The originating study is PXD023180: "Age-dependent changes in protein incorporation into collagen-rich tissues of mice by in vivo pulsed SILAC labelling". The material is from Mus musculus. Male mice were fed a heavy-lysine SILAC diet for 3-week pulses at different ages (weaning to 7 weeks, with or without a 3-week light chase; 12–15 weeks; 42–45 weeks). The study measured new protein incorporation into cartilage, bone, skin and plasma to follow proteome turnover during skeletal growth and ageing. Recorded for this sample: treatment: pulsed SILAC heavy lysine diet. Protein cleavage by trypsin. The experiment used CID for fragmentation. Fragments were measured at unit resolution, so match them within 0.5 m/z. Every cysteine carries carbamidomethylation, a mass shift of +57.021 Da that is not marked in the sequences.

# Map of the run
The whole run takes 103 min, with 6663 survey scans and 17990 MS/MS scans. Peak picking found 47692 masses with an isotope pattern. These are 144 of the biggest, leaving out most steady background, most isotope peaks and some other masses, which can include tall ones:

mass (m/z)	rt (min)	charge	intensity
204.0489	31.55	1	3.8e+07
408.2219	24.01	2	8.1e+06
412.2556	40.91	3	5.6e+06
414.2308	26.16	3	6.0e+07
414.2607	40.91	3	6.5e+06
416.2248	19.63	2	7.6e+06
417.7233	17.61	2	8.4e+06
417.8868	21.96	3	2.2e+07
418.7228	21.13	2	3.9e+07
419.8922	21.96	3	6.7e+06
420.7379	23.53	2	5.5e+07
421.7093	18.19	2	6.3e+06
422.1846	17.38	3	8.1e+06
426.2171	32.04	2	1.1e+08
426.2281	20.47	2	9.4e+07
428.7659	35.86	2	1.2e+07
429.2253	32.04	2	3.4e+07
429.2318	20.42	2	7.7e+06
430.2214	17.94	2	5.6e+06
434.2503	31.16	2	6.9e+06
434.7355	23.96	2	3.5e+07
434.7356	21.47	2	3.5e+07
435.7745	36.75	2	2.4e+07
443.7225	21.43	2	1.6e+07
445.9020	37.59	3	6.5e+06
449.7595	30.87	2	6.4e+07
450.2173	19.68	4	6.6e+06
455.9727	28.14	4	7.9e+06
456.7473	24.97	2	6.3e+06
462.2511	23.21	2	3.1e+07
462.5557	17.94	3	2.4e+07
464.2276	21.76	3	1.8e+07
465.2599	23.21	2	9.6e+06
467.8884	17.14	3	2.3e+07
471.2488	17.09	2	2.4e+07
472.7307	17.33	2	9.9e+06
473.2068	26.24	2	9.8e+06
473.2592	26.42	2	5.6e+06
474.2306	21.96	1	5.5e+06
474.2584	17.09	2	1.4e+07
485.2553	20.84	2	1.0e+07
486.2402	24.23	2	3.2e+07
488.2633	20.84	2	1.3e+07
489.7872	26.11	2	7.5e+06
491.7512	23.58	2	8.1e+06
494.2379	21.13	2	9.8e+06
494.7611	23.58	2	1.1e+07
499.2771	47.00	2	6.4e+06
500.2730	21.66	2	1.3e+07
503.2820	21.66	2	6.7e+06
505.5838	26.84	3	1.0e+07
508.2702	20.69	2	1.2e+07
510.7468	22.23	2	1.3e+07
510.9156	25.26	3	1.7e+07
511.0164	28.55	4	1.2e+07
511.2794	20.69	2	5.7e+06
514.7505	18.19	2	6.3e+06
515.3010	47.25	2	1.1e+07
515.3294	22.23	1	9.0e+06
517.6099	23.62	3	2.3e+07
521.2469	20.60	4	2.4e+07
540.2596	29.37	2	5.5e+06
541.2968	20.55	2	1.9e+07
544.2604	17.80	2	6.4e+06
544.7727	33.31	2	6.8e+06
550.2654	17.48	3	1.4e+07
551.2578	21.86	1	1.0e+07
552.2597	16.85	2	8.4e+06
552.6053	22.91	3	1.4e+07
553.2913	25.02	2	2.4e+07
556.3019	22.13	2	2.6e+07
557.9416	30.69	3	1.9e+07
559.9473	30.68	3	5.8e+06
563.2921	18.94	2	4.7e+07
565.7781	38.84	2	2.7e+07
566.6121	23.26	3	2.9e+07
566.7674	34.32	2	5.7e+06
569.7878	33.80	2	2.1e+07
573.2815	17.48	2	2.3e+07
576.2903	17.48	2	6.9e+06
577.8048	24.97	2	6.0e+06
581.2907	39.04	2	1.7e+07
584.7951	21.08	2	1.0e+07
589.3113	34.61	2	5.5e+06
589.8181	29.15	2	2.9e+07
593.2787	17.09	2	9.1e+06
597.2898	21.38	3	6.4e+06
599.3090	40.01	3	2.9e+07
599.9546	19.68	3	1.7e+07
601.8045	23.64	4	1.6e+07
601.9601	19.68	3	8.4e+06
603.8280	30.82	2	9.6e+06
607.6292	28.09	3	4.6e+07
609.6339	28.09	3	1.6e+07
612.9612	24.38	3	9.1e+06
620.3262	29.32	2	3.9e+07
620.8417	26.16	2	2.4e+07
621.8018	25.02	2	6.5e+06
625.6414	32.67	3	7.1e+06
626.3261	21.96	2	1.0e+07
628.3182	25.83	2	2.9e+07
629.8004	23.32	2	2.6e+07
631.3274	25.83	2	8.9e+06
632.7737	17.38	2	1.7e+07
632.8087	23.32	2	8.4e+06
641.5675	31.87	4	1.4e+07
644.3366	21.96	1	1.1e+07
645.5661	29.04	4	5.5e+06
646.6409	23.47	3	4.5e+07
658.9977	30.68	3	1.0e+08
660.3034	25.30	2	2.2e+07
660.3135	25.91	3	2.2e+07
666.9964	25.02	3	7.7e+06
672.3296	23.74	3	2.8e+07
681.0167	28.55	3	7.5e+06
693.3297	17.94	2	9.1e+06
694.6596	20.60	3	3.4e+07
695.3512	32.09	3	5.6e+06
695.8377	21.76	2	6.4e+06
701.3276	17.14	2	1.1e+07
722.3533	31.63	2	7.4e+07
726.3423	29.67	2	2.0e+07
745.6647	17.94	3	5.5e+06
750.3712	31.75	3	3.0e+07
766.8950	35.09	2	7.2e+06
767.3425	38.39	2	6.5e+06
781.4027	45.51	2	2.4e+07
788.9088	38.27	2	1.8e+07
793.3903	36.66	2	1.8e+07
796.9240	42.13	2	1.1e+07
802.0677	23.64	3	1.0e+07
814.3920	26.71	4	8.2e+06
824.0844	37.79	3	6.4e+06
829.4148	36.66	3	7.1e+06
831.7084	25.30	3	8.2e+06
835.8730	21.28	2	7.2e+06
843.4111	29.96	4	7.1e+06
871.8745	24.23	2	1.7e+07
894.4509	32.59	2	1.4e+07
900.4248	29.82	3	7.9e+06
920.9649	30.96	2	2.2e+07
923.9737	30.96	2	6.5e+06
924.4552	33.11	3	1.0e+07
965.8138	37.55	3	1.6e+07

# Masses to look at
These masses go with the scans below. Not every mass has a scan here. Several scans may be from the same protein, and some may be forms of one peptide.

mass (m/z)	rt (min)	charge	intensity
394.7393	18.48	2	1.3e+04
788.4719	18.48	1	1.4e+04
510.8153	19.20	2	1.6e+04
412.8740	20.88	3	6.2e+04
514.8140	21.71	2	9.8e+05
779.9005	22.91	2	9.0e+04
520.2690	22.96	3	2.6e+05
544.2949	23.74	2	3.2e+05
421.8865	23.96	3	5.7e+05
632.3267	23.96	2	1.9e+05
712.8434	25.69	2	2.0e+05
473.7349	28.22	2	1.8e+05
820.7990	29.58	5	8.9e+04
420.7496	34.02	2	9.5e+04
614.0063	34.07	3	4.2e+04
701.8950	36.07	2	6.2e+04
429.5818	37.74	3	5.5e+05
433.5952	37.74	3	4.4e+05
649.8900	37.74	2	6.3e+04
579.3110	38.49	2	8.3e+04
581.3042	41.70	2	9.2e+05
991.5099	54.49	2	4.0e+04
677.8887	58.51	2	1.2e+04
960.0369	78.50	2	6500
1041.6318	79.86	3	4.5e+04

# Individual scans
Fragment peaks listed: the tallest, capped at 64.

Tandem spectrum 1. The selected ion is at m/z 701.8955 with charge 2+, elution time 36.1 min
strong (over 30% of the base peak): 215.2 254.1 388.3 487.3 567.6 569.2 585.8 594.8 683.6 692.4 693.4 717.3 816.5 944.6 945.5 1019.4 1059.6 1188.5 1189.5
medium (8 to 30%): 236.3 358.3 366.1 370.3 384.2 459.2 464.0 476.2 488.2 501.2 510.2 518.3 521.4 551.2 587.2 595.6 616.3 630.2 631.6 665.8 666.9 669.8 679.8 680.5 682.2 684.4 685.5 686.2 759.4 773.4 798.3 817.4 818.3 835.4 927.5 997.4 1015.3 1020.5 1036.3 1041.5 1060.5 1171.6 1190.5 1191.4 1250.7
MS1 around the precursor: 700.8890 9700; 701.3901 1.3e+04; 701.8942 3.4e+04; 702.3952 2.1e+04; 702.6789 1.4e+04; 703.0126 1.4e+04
Peak annotations: {"215.2": "b2", "254.1": "y2", "370.3": "y3-18", "388.3": "y3", "459.2": "b4", "501.2": "y4", "569.2": "b5-18", "587.2": "b5", "594.8": "y10^2", "686.2": "b6", "717.3": "y6", "773.4": "b7", "816.5": "y7", "817.4": "y7 iso1", "927.5": "y8-17", "944.6": "y8", "945.5": "y8 iso1", "1015.3": "b9", "1059.6": "y9", "1060.5": "y9 iso1", "1171.6": "y10-17", "1188.5": "y10", "1189.5": "y10 iso1", "1250.7": "b11"}
Candidates, best first:
  TLEDQVSELK(+6)TK(+6) (prob. 99%)
Protein: Myosin-1 (Myh1, Q5SX40)

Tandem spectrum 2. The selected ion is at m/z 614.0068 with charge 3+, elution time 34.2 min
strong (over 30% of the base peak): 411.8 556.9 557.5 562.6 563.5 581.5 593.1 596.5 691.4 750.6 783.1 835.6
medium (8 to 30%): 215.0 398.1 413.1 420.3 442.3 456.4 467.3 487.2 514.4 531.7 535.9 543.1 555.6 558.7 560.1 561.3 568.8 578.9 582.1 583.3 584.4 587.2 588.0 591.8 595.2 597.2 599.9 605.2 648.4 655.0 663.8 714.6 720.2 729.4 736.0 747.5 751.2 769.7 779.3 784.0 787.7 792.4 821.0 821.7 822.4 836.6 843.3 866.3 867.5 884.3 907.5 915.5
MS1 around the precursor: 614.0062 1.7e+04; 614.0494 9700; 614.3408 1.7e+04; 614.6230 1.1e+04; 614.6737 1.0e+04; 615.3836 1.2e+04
Peak annotations: {"413.1": "b3 or y7-18^2", "563.5": "b14^3", "593.1": "y10^2", "595.2": "y5", "729.4": "y6", "783.1": "y13^2 or b6", "843.3": "y7", "884.3": "b7"}
Candidates, best first:
  M(ox)QHLEQTLNK(+6)ELISK(+6) (prob. 90%)
  MQH(ox)LEQTLNK(+6)ELISK(+6) (prob. 5%)
The doubt is over which residue is modified.
Protein: Alpha-1-antitrypsin 1-5 (Serpina1e, Q00898) (or a close relative)

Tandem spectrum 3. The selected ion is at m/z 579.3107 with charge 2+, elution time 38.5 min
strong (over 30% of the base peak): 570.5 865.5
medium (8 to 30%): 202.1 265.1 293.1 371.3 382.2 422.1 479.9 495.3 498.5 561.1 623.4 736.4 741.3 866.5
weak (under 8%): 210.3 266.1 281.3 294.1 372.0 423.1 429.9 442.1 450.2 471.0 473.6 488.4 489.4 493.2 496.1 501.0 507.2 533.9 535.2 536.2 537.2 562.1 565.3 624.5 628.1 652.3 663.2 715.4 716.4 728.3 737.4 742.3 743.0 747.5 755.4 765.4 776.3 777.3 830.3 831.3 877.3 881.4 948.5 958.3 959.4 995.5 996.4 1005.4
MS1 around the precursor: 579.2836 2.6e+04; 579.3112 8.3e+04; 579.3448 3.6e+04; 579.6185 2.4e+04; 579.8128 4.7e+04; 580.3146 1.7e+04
Peak annotations: {"265.1": "a2", "281.3": "y3", "293.1": "b2", "382.2": "y4", "422.1": "b3", "423.1": "b3 iso1", "495.3": "y5", "496.1": "y5 iso1", "507.2": "a4", "535.2": "b4", "536.2": "b4 iso1", "570.5": "precursor-18^2", "623.4": "y6", "624.5": "y6 iso1", "663.2": "b5", "736.4": "y7", "737.4": "y7 iso1", "776.3": "b6", "777.3": "b6 iso1", "865.5": "y8", "866.5": "y8 iso1", "877.3": "b7", "948.5": "b8", "1005.4": "b9"}
Candidates, best first:
  YEELQITAGK(+6) (prob. 99%)
Protein: Keratin, type II cytoskeletal 1 (Krt1, P04104) (or a close relative)

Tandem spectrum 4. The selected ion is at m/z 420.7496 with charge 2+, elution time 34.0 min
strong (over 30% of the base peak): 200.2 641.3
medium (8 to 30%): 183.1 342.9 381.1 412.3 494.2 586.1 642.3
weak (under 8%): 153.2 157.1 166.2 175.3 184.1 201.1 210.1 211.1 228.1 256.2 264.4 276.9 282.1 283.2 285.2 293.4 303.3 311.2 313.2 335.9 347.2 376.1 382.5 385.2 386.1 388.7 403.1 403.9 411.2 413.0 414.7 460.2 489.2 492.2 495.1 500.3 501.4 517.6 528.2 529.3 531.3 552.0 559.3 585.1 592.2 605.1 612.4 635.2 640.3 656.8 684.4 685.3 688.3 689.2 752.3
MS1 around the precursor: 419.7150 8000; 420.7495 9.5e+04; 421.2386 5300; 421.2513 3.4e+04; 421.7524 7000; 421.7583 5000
Peak annotations: {"183.1": "b2-17", "200.2": "b2", "282.1": "y2", "347.2": "b3", "381.1": "y3", "385.2": "y6^2", "460.2": "b4", "494.2": "y4", "495.1": "y4 iso1", "559.3": "b5", "641.3": "y5", "642.3": "y5 iso1", "688.3": "b6", "689.2": "b6 iso1"}
Candidates, best first:
  AQFLVEK(+6) (prob. 99%)
Protein: Prohibitin-2 (Phb2, O35129)

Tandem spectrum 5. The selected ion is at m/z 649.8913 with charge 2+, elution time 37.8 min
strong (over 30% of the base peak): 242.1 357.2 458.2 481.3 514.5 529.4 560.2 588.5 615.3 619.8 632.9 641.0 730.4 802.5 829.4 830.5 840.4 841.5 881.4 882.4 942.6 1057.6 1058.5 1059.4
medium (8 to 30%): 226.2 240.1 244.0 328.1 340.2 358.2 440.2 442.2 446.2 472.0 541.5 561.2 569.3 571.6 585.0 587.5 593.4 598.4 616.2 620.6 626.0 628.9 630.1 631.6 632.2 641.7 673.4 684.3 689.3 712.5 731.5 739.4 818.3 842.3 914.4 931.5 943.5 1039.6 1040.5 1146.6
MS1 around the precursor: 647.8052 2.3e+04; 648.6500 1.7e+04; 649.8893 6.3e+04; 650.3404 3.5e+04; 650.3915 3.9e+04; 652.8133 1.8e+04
Peak annotations: {"240.1": "y2", "242.1": "b2", "357.2": "b3", "358.2": "b3 iso1", "442.2": "a4", "472.0": "y8^2", "481.3": "y4", "529.4": "y9^2", "569.3": "b5", "593.4": "y10^2", "615.3": "y5", "616.2": "y5 iso1", "641.0": "precursor-18^2", "684.3": "b6", "730.4": "y6", "731.5": "y6 iso1", "818.3": "b7", "829.4": "y7", "830.5": "y7 iso1", "914.4": "b8-17", "931.5": "b8", "942.6": "y8", "943.5": "y8 iso1", "1039.6": "y9-18", "1057.6": "y9", "1058.5": "y9 iso1", "1146.6": "b10"}
Candidates, best first:
  LQDLVDK(+6)LQSK(+6) (prob. 99%)
Protein: Myosin-1 (Myh1, Q5SX40)

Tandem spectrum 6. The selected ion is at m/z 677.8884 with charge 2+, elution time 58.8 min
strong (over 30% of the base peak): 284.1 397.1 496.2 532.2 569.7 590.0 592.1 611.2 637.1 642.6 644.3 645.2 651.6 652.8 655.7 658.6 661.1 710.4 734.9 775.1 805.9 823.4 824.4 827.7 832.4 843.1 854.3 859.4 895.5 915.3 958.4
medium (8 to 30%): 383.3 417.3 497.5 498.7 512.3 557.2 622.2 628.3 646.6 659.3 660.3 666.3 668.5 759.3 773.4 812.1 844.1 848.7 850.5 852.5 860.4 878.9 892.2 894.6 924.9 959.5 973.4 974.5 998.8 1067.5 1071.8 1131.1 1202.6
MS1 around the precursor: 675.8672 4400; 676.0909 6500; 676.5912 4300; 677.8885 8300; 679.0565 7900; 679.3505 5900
Peak annotations: {"284.1": "b3", "397.1": "b4", "417.3": "y3", "496.2": "b5", "532.2": "y4", "611.2": "b6", "628.3": "y5-17", "645.2": "y5", "710.4": "b7", "823.4": "b8", "824.4": "b8 iso1", "859.4": "y7", "860.4": "y7 iso1", "958.4": "y8", "959.5": "y8 iso1"}
Candidates, best first:
  LVAIVDVIDQNR (prob. 99%)
Protein: Large ribosomal subunit protein eL14 (Rpl14, Q9CR57)

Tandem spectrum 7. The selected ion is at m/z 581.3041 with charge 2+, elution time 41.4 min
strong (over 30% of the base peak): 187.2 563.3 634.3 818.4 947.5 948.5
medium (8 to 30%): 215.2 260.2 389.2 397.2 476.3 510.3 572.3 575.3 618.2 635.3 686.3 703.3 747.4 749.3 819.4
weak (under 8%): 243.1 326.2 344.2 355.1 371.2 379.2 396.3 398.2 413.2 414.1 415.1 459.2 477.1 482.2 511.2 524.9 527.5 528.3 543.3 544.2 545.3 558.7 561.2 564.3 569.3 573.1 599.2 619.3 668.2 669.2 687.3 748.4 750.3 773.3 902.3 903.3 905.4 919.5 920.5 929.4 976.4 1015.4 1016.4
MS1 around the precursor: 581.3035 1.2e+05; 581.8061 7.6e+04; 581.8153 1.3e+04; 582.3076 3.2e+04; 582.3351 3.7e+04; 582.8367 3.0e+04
Compared with scan 1, the neutral mass is about 241.18 Da lighter. Recurring here: that scan's b2, b4, b6, b7 and b9. Shifted by that mass: scan 1's y4 to 260.2 (y2 here), y6 to 476.3 (y4 here), y7 to 575.3 (y5 here), y8 to 703.3 (y6 here), y9 to 818.4 (y7 here).
Peak annotations: {"187.2": "a2", "215.2": "b2", "243.1": "y2-17", "260.2": "y2", "326.2": "b3-18", "344.2": "b3", "371.2": "y3-18", "389.2": "y3", "459.2": "b4", "476.3": "y4", "477.1": "y4 iso1", "569.3": "b5-18", "572.3": "precursor-18^2", "575.3": "y5", "668.2": "b6-18", "669.2": "b6-17", "686.3": "b6", "687.3": "b6 iso1", "703.3": "y6", "773.3": "b7", "818.4": "y7", "819.4": "y7 iso1", "902.3": "b8", "903.3": "b8 iso1", "929.4": "y8-18", "947.5": "y8", "948.5": "y8 iso1", "1015.4": "b9", "1016.4": "b9 iso1"}
Candidates, best first:
  TLEDQVSELK (prob. 99%)
Protein: Myosin-1 (Myh1, Q5SX40) (or a close relative)

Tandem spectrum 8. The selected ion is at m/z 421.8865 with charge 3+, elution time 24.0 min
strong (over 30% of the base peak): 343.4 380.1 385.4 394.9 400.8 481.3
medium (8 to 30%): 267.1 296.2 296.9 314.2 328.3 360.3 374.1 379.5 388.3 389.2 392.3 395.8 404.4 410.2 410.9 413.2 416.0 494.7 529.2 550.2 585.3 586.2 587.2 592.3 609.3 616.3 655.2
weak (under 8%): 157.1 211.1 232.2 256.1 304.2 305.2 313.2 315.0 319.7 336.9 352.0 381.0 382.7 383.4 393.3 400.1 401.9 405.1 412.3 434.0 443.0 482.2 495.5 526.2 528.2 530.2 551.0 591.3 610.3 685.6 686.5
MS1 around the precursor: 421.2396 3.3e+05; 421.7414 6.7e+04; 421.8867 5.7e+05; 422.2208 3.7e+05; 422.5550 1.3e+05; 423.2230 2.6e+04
Peak annotations: {"267.1": "y2", "305.2": "y5^2", "328.3": "b5^2", "380.1": "y3", "381.0": "y3 iso1", "392.3": "b6^2", "413.2": "b3", "416.0": "precursor-18^3", "481.3": "y4", "482.2": "y4 iso1", "494.7": "y8^2", "526.2": "b4", "609.3": "y5", "610.3": "y5 iso1", "655.2": "b5"}
Candidates, best first:
  M(ox)QHLEQTLNK(+6) (prob. 98%)
Protein: Alpha-1-antitrypsin 1-5 (Serpina1e, Q00898) (or a close relative)

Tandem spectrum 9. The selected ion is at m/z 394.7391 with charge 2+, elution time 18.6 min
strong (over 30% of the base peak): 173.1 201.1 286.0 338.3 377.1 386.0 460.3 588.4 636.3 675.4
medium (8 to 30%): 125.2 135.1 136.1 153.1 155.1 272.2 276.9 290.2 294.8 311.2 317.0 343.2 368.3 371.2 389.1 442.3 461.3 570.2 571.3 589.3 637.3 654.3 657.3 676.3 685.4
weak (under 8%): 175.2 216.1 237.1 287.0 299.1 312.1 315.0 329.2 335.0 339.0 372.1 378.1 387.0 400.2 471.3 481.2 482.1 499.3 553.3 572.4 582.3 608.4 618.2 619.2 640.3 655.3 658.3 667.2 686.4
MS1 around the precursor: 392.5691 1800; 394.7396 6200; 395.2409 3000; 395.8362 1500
Peak annotations: {"135.1": "y1-18", "136.1": "y1-17", "153.1": "y1", "173.1": "a2", "201.1": "b2", "272.2": "y2-18", "290.2": "y2", "294.8": "y5^2", "311.2": "b3-18", "329.2": "b3", "338.3": "y6^2", "371.2": "y3-18", "386.0": "precursor-18^2", "400.2": "b4", "460.3": "y4", "461.3": "y4 iso1", "471.3": "a5", "499.3": "b5", "571.3": "y5-17", "572.4": "y5-17 iso1", "588.4": "y5", "589.3": "y5 iso1", "608.4": "a6", "636.3": "b6", "637.3": "b6 iso1", "675.4": "y6", "676.3": "y6 iso1"}
Candidates, best first:
  LSQAVHK(+6) (prob. 99%)
Protein: Alpha-1-antitrypsin 1-5 (Serpina1e, Q00898) (or a close relative)

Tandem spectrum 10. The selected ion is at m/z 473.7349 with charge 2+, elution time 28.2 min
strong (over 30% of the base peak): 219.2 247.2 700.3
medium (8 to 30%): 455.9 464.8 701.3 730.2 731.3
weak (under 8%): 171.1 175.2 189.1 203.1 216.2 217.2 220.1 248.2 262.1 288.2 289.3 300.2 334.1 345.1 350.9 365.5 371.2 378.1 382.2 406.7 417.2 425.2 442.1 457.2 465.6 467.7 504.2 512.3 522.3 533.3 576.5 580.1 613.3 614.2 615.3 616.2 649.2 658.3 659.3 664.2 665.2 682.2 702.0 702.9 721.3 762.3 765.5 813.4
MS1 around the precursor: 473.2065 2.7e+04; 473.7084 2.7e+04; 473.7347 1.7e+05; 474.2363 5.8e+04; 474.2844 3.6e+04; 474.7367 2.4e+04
Peak annotations: {"175.2": "y1", "219.2": "a2", "247.2": "b2", "334.1": "b3", "417.2": "b4-18", "425.2": "y3", "464.8": "precursor-18^2", "512.3": "y4", "613.3": "y5", "614.2": "y5 iso1", "700.3": "y6", "701.3": "y6 iso1"}
Candidates, best first:
  FVSTSYSR (prob. 99%)
Protein: Keratin, type II cytoskeletal 1 (Krt1, P04104) (or a close relative)

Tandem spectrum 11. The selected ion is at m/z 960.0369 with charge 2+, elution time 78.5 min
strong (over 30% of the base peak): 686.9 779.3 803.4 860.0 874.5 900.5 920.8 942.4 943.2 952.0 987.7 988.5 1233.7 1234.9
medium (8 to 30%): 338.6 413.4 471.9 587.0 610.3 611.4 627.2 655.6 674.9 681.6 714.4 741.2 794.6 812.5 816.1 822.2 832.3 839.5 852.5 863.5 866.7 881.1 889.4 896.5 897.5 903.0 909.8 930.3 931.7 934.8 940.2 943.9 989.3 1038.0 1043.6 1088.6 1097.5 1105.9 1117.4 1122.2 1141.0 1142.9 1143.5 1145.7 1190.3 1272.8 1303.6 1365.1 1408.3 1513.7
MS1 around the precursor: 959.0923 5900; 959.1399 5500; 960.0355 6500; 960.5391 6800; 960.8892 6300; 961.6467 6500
Peak annotations: {"413.4": "y3", "587.0": "b5", "803.4": "y6", "874.5": "y7", "952.0": "precursor-17^2", "987.7": "y8", "1233.7": "y10"}
Candidates, best first:
  LEQDTVFVLANYILFK(+6) (prob. 40%)
Protein: Alpha-1-antitrypsin 1-5 (Serpina1e, Q00898), if the peptide is right

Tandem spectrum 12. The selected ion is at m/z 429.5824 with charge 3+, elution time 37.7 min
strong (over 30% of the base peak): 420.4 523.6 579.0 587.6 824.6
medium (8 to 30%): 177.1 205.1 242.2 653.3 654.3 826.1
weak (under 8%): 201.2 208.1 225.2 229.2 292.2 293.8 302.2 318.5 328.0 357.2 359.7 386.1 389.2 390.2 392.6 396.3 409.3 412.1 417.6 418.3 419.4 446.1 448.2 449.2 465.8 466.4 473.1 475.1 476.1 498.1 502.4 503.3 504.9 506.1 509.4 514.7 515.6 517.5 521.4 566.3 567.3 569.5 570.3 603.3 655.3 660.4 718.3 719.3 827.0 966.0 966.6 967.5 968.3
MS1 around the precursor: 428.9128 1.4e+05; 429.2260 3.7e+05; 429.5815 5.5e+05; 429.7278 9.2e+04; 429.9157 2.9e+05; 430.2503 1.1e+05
Against scan 5, this peptide measures about 12.04 Da lighter. The peaks in common include scan 5's b2 and b3. Moved by the same mass, divided by the ion's charge: scan 5's y6 to 718.3, y8^2 to 465.8, y9^2 to 523.6, y10^2 to 587.6.
Peak annotations: {"225.2": "b2-17", "242.2": "b2", "302.2": "y5^2", "357.2": "b3", "359.7": "y6^2", "409.3": "y7^2", "465.8": "y8^2", "523.6": "y9^2", "587.6": "y10^2", "718.3": "y6", "719.3": "y6 iso1"}
Candidates, best first:
  LQDLVDKLQSK (prob. 99%)
Protein: Myosin-1 (Myh1, Q5SX40)

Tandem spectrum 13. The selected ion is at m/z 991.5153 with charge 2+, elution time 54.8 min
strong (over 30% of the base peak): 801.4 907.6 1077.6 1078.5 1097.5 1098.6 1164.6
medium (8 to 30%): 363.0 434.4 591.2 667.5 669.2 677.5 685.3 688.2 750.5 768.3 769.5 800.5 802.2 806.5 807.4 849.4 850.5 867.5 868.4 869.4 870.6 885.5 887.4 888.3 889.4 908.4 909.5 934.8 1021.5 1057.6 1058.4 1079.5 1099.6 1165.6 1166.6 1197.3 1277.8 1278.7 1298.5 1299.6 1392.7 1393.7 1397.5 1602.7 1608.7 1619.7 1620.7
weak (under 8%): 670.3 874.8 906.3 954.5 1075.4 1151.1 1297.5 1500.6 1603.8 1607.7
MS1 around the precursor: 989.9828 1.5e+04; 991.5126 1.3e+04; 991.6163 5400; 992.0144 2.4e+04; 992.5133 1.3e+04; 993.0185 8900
Peak annotations: {"434.4": "y4", "677.5": "y6", "688.2": "b7-17 or y13-18^2", "800.5": "b8-18", "801.4": "b8-17", "802.2": "b8-17 iso1", "806.5": "y7", "887.4": "b9-18", "888.3": "b9-17", "907.6": "y8", "908.4": "y8 iso1", "1057.6": "b11-18", "1058.4": "b11-17", "1075.4": "b11", "1077.6": "y10", "1078.5": "y10 iso1", "1164.6": "y11", "1165.6": "y11 iso1", "1277.8": "y12", "1278.7": "y12 iso1", "1392.7": "y13", "1602.7": "b16-17", "1603.8": "b16-17 iso1", "1607.7": "y16", "1608.7": "y16 iso1", "1619.7": "b16", "1620.7": "b16 iso1"}
Candidates, best first:
  IFNSGADLSGITEENAPLK(+6) (prob. 99%)
Protein: Alpha-1-antitrypsin 1-5 (Serpina1e, Q00898)

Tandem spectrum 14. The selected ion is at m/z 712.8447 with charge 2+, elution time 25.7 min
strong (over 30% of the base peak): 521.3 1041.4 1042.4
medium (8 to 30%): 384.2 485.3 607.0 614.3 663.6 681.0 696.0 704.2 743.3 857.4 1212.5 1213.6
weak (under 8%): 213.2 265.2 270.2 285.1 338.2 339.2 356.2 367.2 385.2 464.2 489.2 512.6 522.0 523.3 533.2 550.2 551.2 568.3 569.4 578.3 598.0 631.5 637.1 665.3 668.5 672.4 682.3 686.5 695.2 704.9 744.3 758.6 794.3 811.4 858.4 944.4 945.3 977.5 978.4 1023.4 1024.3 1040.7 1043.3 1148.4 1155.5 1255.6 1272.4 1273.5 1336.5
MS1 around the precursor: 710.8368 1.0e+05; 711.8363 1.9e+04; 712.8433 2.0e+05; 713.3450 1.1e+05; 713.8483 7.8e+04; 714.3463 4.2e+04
Peak annotations: {"213.2": "b2", "270.2": "b3", "338.2": "y3", "356.2": "a4", "367.2": "b4-17", "384.2": "b4", "385.2": "b4 iso1", "464.2": "b5-17", "485.3": "y4", "521.3": "y9^2", "551.2": "b6-17", "568.3": "b6", "578.3": "y10^2", "607.0": "y11^2", "614.3": "y5", "663.6": "y12^2", "665.3": "b7-17", "682.3": "b7", "743.3": "y6", "744.3": "y6 iso1", "811.4": "b8", "857.4": "y7", "858.4": "y7 iso1", "944.4": "y8", "945.3": "y8 iso1", "1023.4": "y9-18", "1041.4": "y9", "1042.4": "y9 iso1", "1155.5": "y10", "1212.5": "y11", "1213.6": "y11 iso1"}
Candidates, best first:
  VLGNPSNEEM(ox)NAK(+6) (prob. 99%)
Protein: Myosin light chain 1/3, skeletal muscle isoform (Myl1, P05977)

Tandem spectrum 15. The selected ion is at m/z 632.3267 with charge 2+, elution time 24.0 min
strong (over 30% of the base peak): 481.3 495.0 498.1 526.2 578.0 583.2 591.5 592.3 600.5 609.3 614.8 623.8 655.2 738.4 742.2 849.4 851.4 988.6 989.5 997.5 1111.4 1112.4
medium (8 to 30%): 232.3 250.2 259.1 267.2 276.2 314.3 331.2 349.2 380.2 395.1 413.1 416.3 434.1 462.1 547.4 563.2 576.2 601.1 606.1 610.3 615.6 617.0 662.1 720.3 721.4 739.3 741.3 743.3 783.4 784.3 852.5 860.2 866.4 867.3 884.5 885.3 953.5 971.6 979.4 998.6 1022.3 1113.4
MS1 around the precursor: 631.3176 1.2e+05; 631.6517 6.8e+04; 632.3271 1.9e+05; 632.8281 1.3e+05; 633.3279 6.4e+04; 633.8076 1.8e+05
The same neutral mass as scan 8, at another charge and at about the same time. Shared peaks include that scan's b3, b4, b5, y2, y3, y4, y5 and y8^2.
Peak annotations: {"250.2": "y2-17", "259.1": "b2-17", "267.2": "y2", "276.2": "b2", "380.2": "y3", "395.1": "b3-18", "413.1": "b3", "481.3": "y4", "495.0": "y8^2", "526.2": "b4", "609.3": "y5", "610.3": "y5 iso1", "655.2": "b5", "738.4": "y6", "739.3": "y6 iso1", "783.4": "b6", "784.3": "b6 iso1", "851.4": "y7", "852.5": "y7 iso1", "866.4": "b7-18", "884.5": "b7", "979.4": "b8-18", "988.6": "y8", "989.5": "y8 iso1", "997.5": "b8", "998.6": "b8 iso1", "1111.4": "b9"}
Candidates, best first:
  M(ox)QHLEQTLNK(+6) (prob. 99%)
Protein: Alpha-1-antitrypsin 1-5 (Serpina1e, Q00898) (or a close relative)

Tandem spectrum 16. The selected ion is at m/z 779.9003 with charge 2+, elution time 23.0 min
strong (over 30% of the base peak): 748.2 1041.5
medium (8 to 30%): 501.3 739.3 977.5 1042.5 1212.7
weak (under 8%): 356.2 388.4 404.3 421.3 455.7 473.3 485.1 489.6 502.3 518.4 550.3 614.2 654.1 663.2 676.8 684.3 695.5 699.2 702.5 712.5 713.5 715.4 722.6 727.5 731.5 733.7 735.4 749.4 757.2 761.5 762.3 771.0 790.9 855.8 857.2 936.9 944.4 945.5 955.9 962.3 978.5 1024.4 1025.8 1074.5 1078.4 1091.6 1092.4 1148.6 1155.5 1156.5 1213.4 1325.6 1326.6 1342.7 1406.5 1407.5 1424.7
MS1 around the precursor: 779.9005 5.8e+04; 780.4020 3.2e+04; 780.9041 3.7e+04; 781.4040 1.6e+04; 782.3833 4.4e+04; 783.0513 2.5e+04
Relative to scan 14, this peptide measures about 134.11 Da heavier. The peaks in common include that scan's y4, y5, y8, y9, y10 and y11. Shifted by that mass: that scan's b3 to 404.3 (b4 here), b4 to 518.4 (b5 here), b6 to 702.5 (b7 here), b8 to 945.5 (b9 here).
Peak annotations: {"404.3": "b4", "485.1": "y4", "501.3": "b5-17", "502.3": "b5-17 iso1", "518.4": "b5", "614.2": "y5", "702.5": "b7", "944.4": "y8", "945.5": "b9", "1024.4": "y9-17", "1041.5": "y9", "1042.5": "y9 iso1", "1074.5": "b10", "1155.5": "y10", "1156.5": "y10 iso1", "1212.7": "y11", "1325.6": "y12", "1326.6": "y12 iso1", "1424.7": "y13"}
Candidates, best first:
  K(+6)VLGNPSNEEM(ox)NAK(+6) (prob. 99%)
Protein: Myosin light chain 1/3, skeletal muscle isoform (Myl1, P05977)

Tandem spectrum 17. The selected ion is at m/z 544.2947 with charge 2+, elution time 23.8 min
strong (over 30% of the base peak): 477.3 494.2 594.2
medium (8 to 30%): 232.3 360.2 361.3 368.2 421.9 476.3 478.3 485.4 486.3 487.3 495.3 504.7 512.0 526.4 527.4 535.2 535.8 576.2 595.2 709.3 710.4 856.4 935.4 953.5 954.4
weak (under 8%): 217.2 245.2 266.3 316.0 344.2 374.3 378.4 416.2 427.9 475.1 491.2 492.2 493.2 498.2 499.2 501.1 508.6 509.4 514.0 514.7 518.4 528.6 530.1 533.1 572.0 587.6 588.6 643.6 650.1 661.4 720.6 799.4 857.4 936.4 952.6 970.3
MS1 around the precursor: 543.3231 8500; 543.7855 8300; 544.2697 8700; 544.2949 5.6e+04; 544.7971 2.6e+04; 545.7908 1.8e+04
Peak annotations: {"232.3": "b2", "368.2": "y3", "476.3": "b4-18", "477.3": "y8^2", "494.2": "b4", "495.3": "b4 iso1", "535.2": "precursor-18^2", "594.2": "y5", "595.2": "y5 iso1", "709.3": "y6", "710.4": "y6 iso1", "856.4": "y7", "857.4": "y7 iso1", "935.4": "b8", "953.5": "y8"}
Candidates, best first:
  K(+6)PFDPENTK(+6) (prob. 99%)
Protein: Alpha-1-antitrypsin 1-5 (Serpina1e, Q00898)

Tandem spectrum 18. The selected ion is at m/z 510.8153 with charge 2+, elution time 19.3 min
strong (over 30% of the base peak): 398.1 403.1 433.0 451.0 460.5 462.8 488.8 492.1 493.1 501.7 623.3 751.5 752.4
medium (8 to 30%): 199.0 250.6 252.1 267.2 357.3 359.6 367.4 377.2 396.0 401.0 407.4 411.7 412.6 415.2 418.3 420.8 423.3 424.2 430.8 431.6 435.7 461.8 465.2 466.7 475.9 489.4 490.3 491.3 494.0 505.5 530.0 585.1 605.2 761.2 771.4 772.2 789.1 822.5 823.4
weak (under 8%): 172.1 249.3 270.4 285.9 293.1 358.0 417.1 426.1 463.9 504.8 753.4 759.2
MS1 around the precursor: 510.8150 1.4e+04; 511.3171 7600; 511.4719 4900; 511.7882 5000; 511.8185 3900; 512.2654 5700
Peak annotations: {"199.0": "b2", "252.1": "b3-18", "398.1": "b4", "411.7": "y8^2", "418.3": "y4", "460.5": "y9^2", "489.4": "y5", "501.7": "precursor-18^2", "623.3": "y6", "751.5": "y7", "752.4": "y7 iso1", "771.4": "b8", "822.5": "y8", "823.4": "y8 iso1"}
Candidates, best first:
  TPAQK(+6)APAPK(+6) (prob. 99%)
Protein: Large ribosomal subunit protein eL14 (Rpl14, Q9CR57)

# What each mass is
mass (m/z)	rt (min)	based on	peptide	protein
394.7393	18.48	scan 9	LSQAVHK(+6)	Serpina1e (or a close relative)
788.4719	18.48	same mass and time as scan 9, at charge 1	LSQAVHK(+6)	Serpina1e (or a close relative)
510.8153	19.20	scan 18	TPAQK(+6)APAPK(+6)	Rpl14
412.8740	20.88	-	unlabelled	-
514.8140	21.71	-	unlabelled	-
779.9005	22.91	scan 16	K(+6)VLGNPSNEEM(ox)NAK(+6)	Myl1
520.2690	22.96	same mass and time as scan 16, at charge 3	K(+6)VLGNPSNEEM(ox)NAK(+6)	Myl1
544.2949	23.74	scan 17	K(+6)PFDPENTK(+6)	Serpina1e
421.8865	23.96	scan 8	M(ox)QHLEQTLNK(+6)	Serpina1e (or a close relative)
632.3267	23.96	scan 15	M(ox)QHLEQTLNK(+6)	Serpina1e (or a close relative)
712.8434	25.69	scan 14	VLGNPSNEEM(ox)NAK(+6)	Myl1
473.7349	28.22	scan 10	FVSTSYSR	Krt1 (or a close relative)
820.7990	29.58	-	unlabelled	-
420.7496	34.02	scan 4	AQFLVEK(+6)	Phb2
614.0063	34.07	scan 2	M(ox)QHLEQTLNK(+6)ELISK(+6) (site uncertain)	Serpina1e (or a close relative)
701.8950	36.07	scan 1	TLEDQVSELK(+6)TK(+6)	Myh1
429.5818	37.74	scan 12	LQDLVDKLQSK	Myh1
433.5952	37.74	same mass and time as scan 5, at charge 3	LQDLVDK(+6)LQSK(+6)	Myh1
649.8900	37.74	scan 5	LQDLVDK(+6)LQSK(+6)	Myh1
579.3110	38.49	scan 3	YEELQITAGK(+6)	Krt1 (or a close relative)
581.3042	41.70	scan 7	TLEDQVSELK	Myh1 (or a close relative)
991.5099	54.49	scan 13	IFNSGADLSGITEENAPLK(+6)	Serpina1e
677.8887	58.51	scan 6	LVAIVDVIDQNR	Rpl14
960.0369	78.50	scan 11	LEQDTVFVLANYILFK(+6) (only a guess)	Serpina1e, if the peptide is right
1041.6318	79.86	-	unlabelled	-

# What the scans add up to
- Scans 1, 5, 7 and 12: 3 peptides of Myosin-1 (Myh1, Q5SX40). These scans cover residues 1258-1269 and 1871-1881 of its 1942 residues. 1 of the peptides could also come from a close relative.
- Scans 2, 8, 9, 13, 15 and 17: 5 peptides of Alpha-1-antitrypsin 1-5 (Serpina1e, Q00898). These scans cover residues 214-222, 278-292 and 329-354 of its 413 residues. 3 of the peptides could also come from a close relative. Scan 11 may belong here too.
- Scans 3 and 10: 2 peptides of Keratin, type II cytoskeletal 1 (Krt1, P04104). These scans cover residues 385-394 and 627-634 of its 637 residues.
- Scans 6 and 18: 2 peptides of Large ribosomal subunit protein eL14 (Rpl14, Q9CR57). These scans cover residues 24-35 and 202-211 of its 217 residues.
- Scans 14 and 16: 2 peptides of Myosin light chain 1/3, skeletal muscle isoform (Myl1, P05977). These scans cover residues 87-100 of its 188 residues.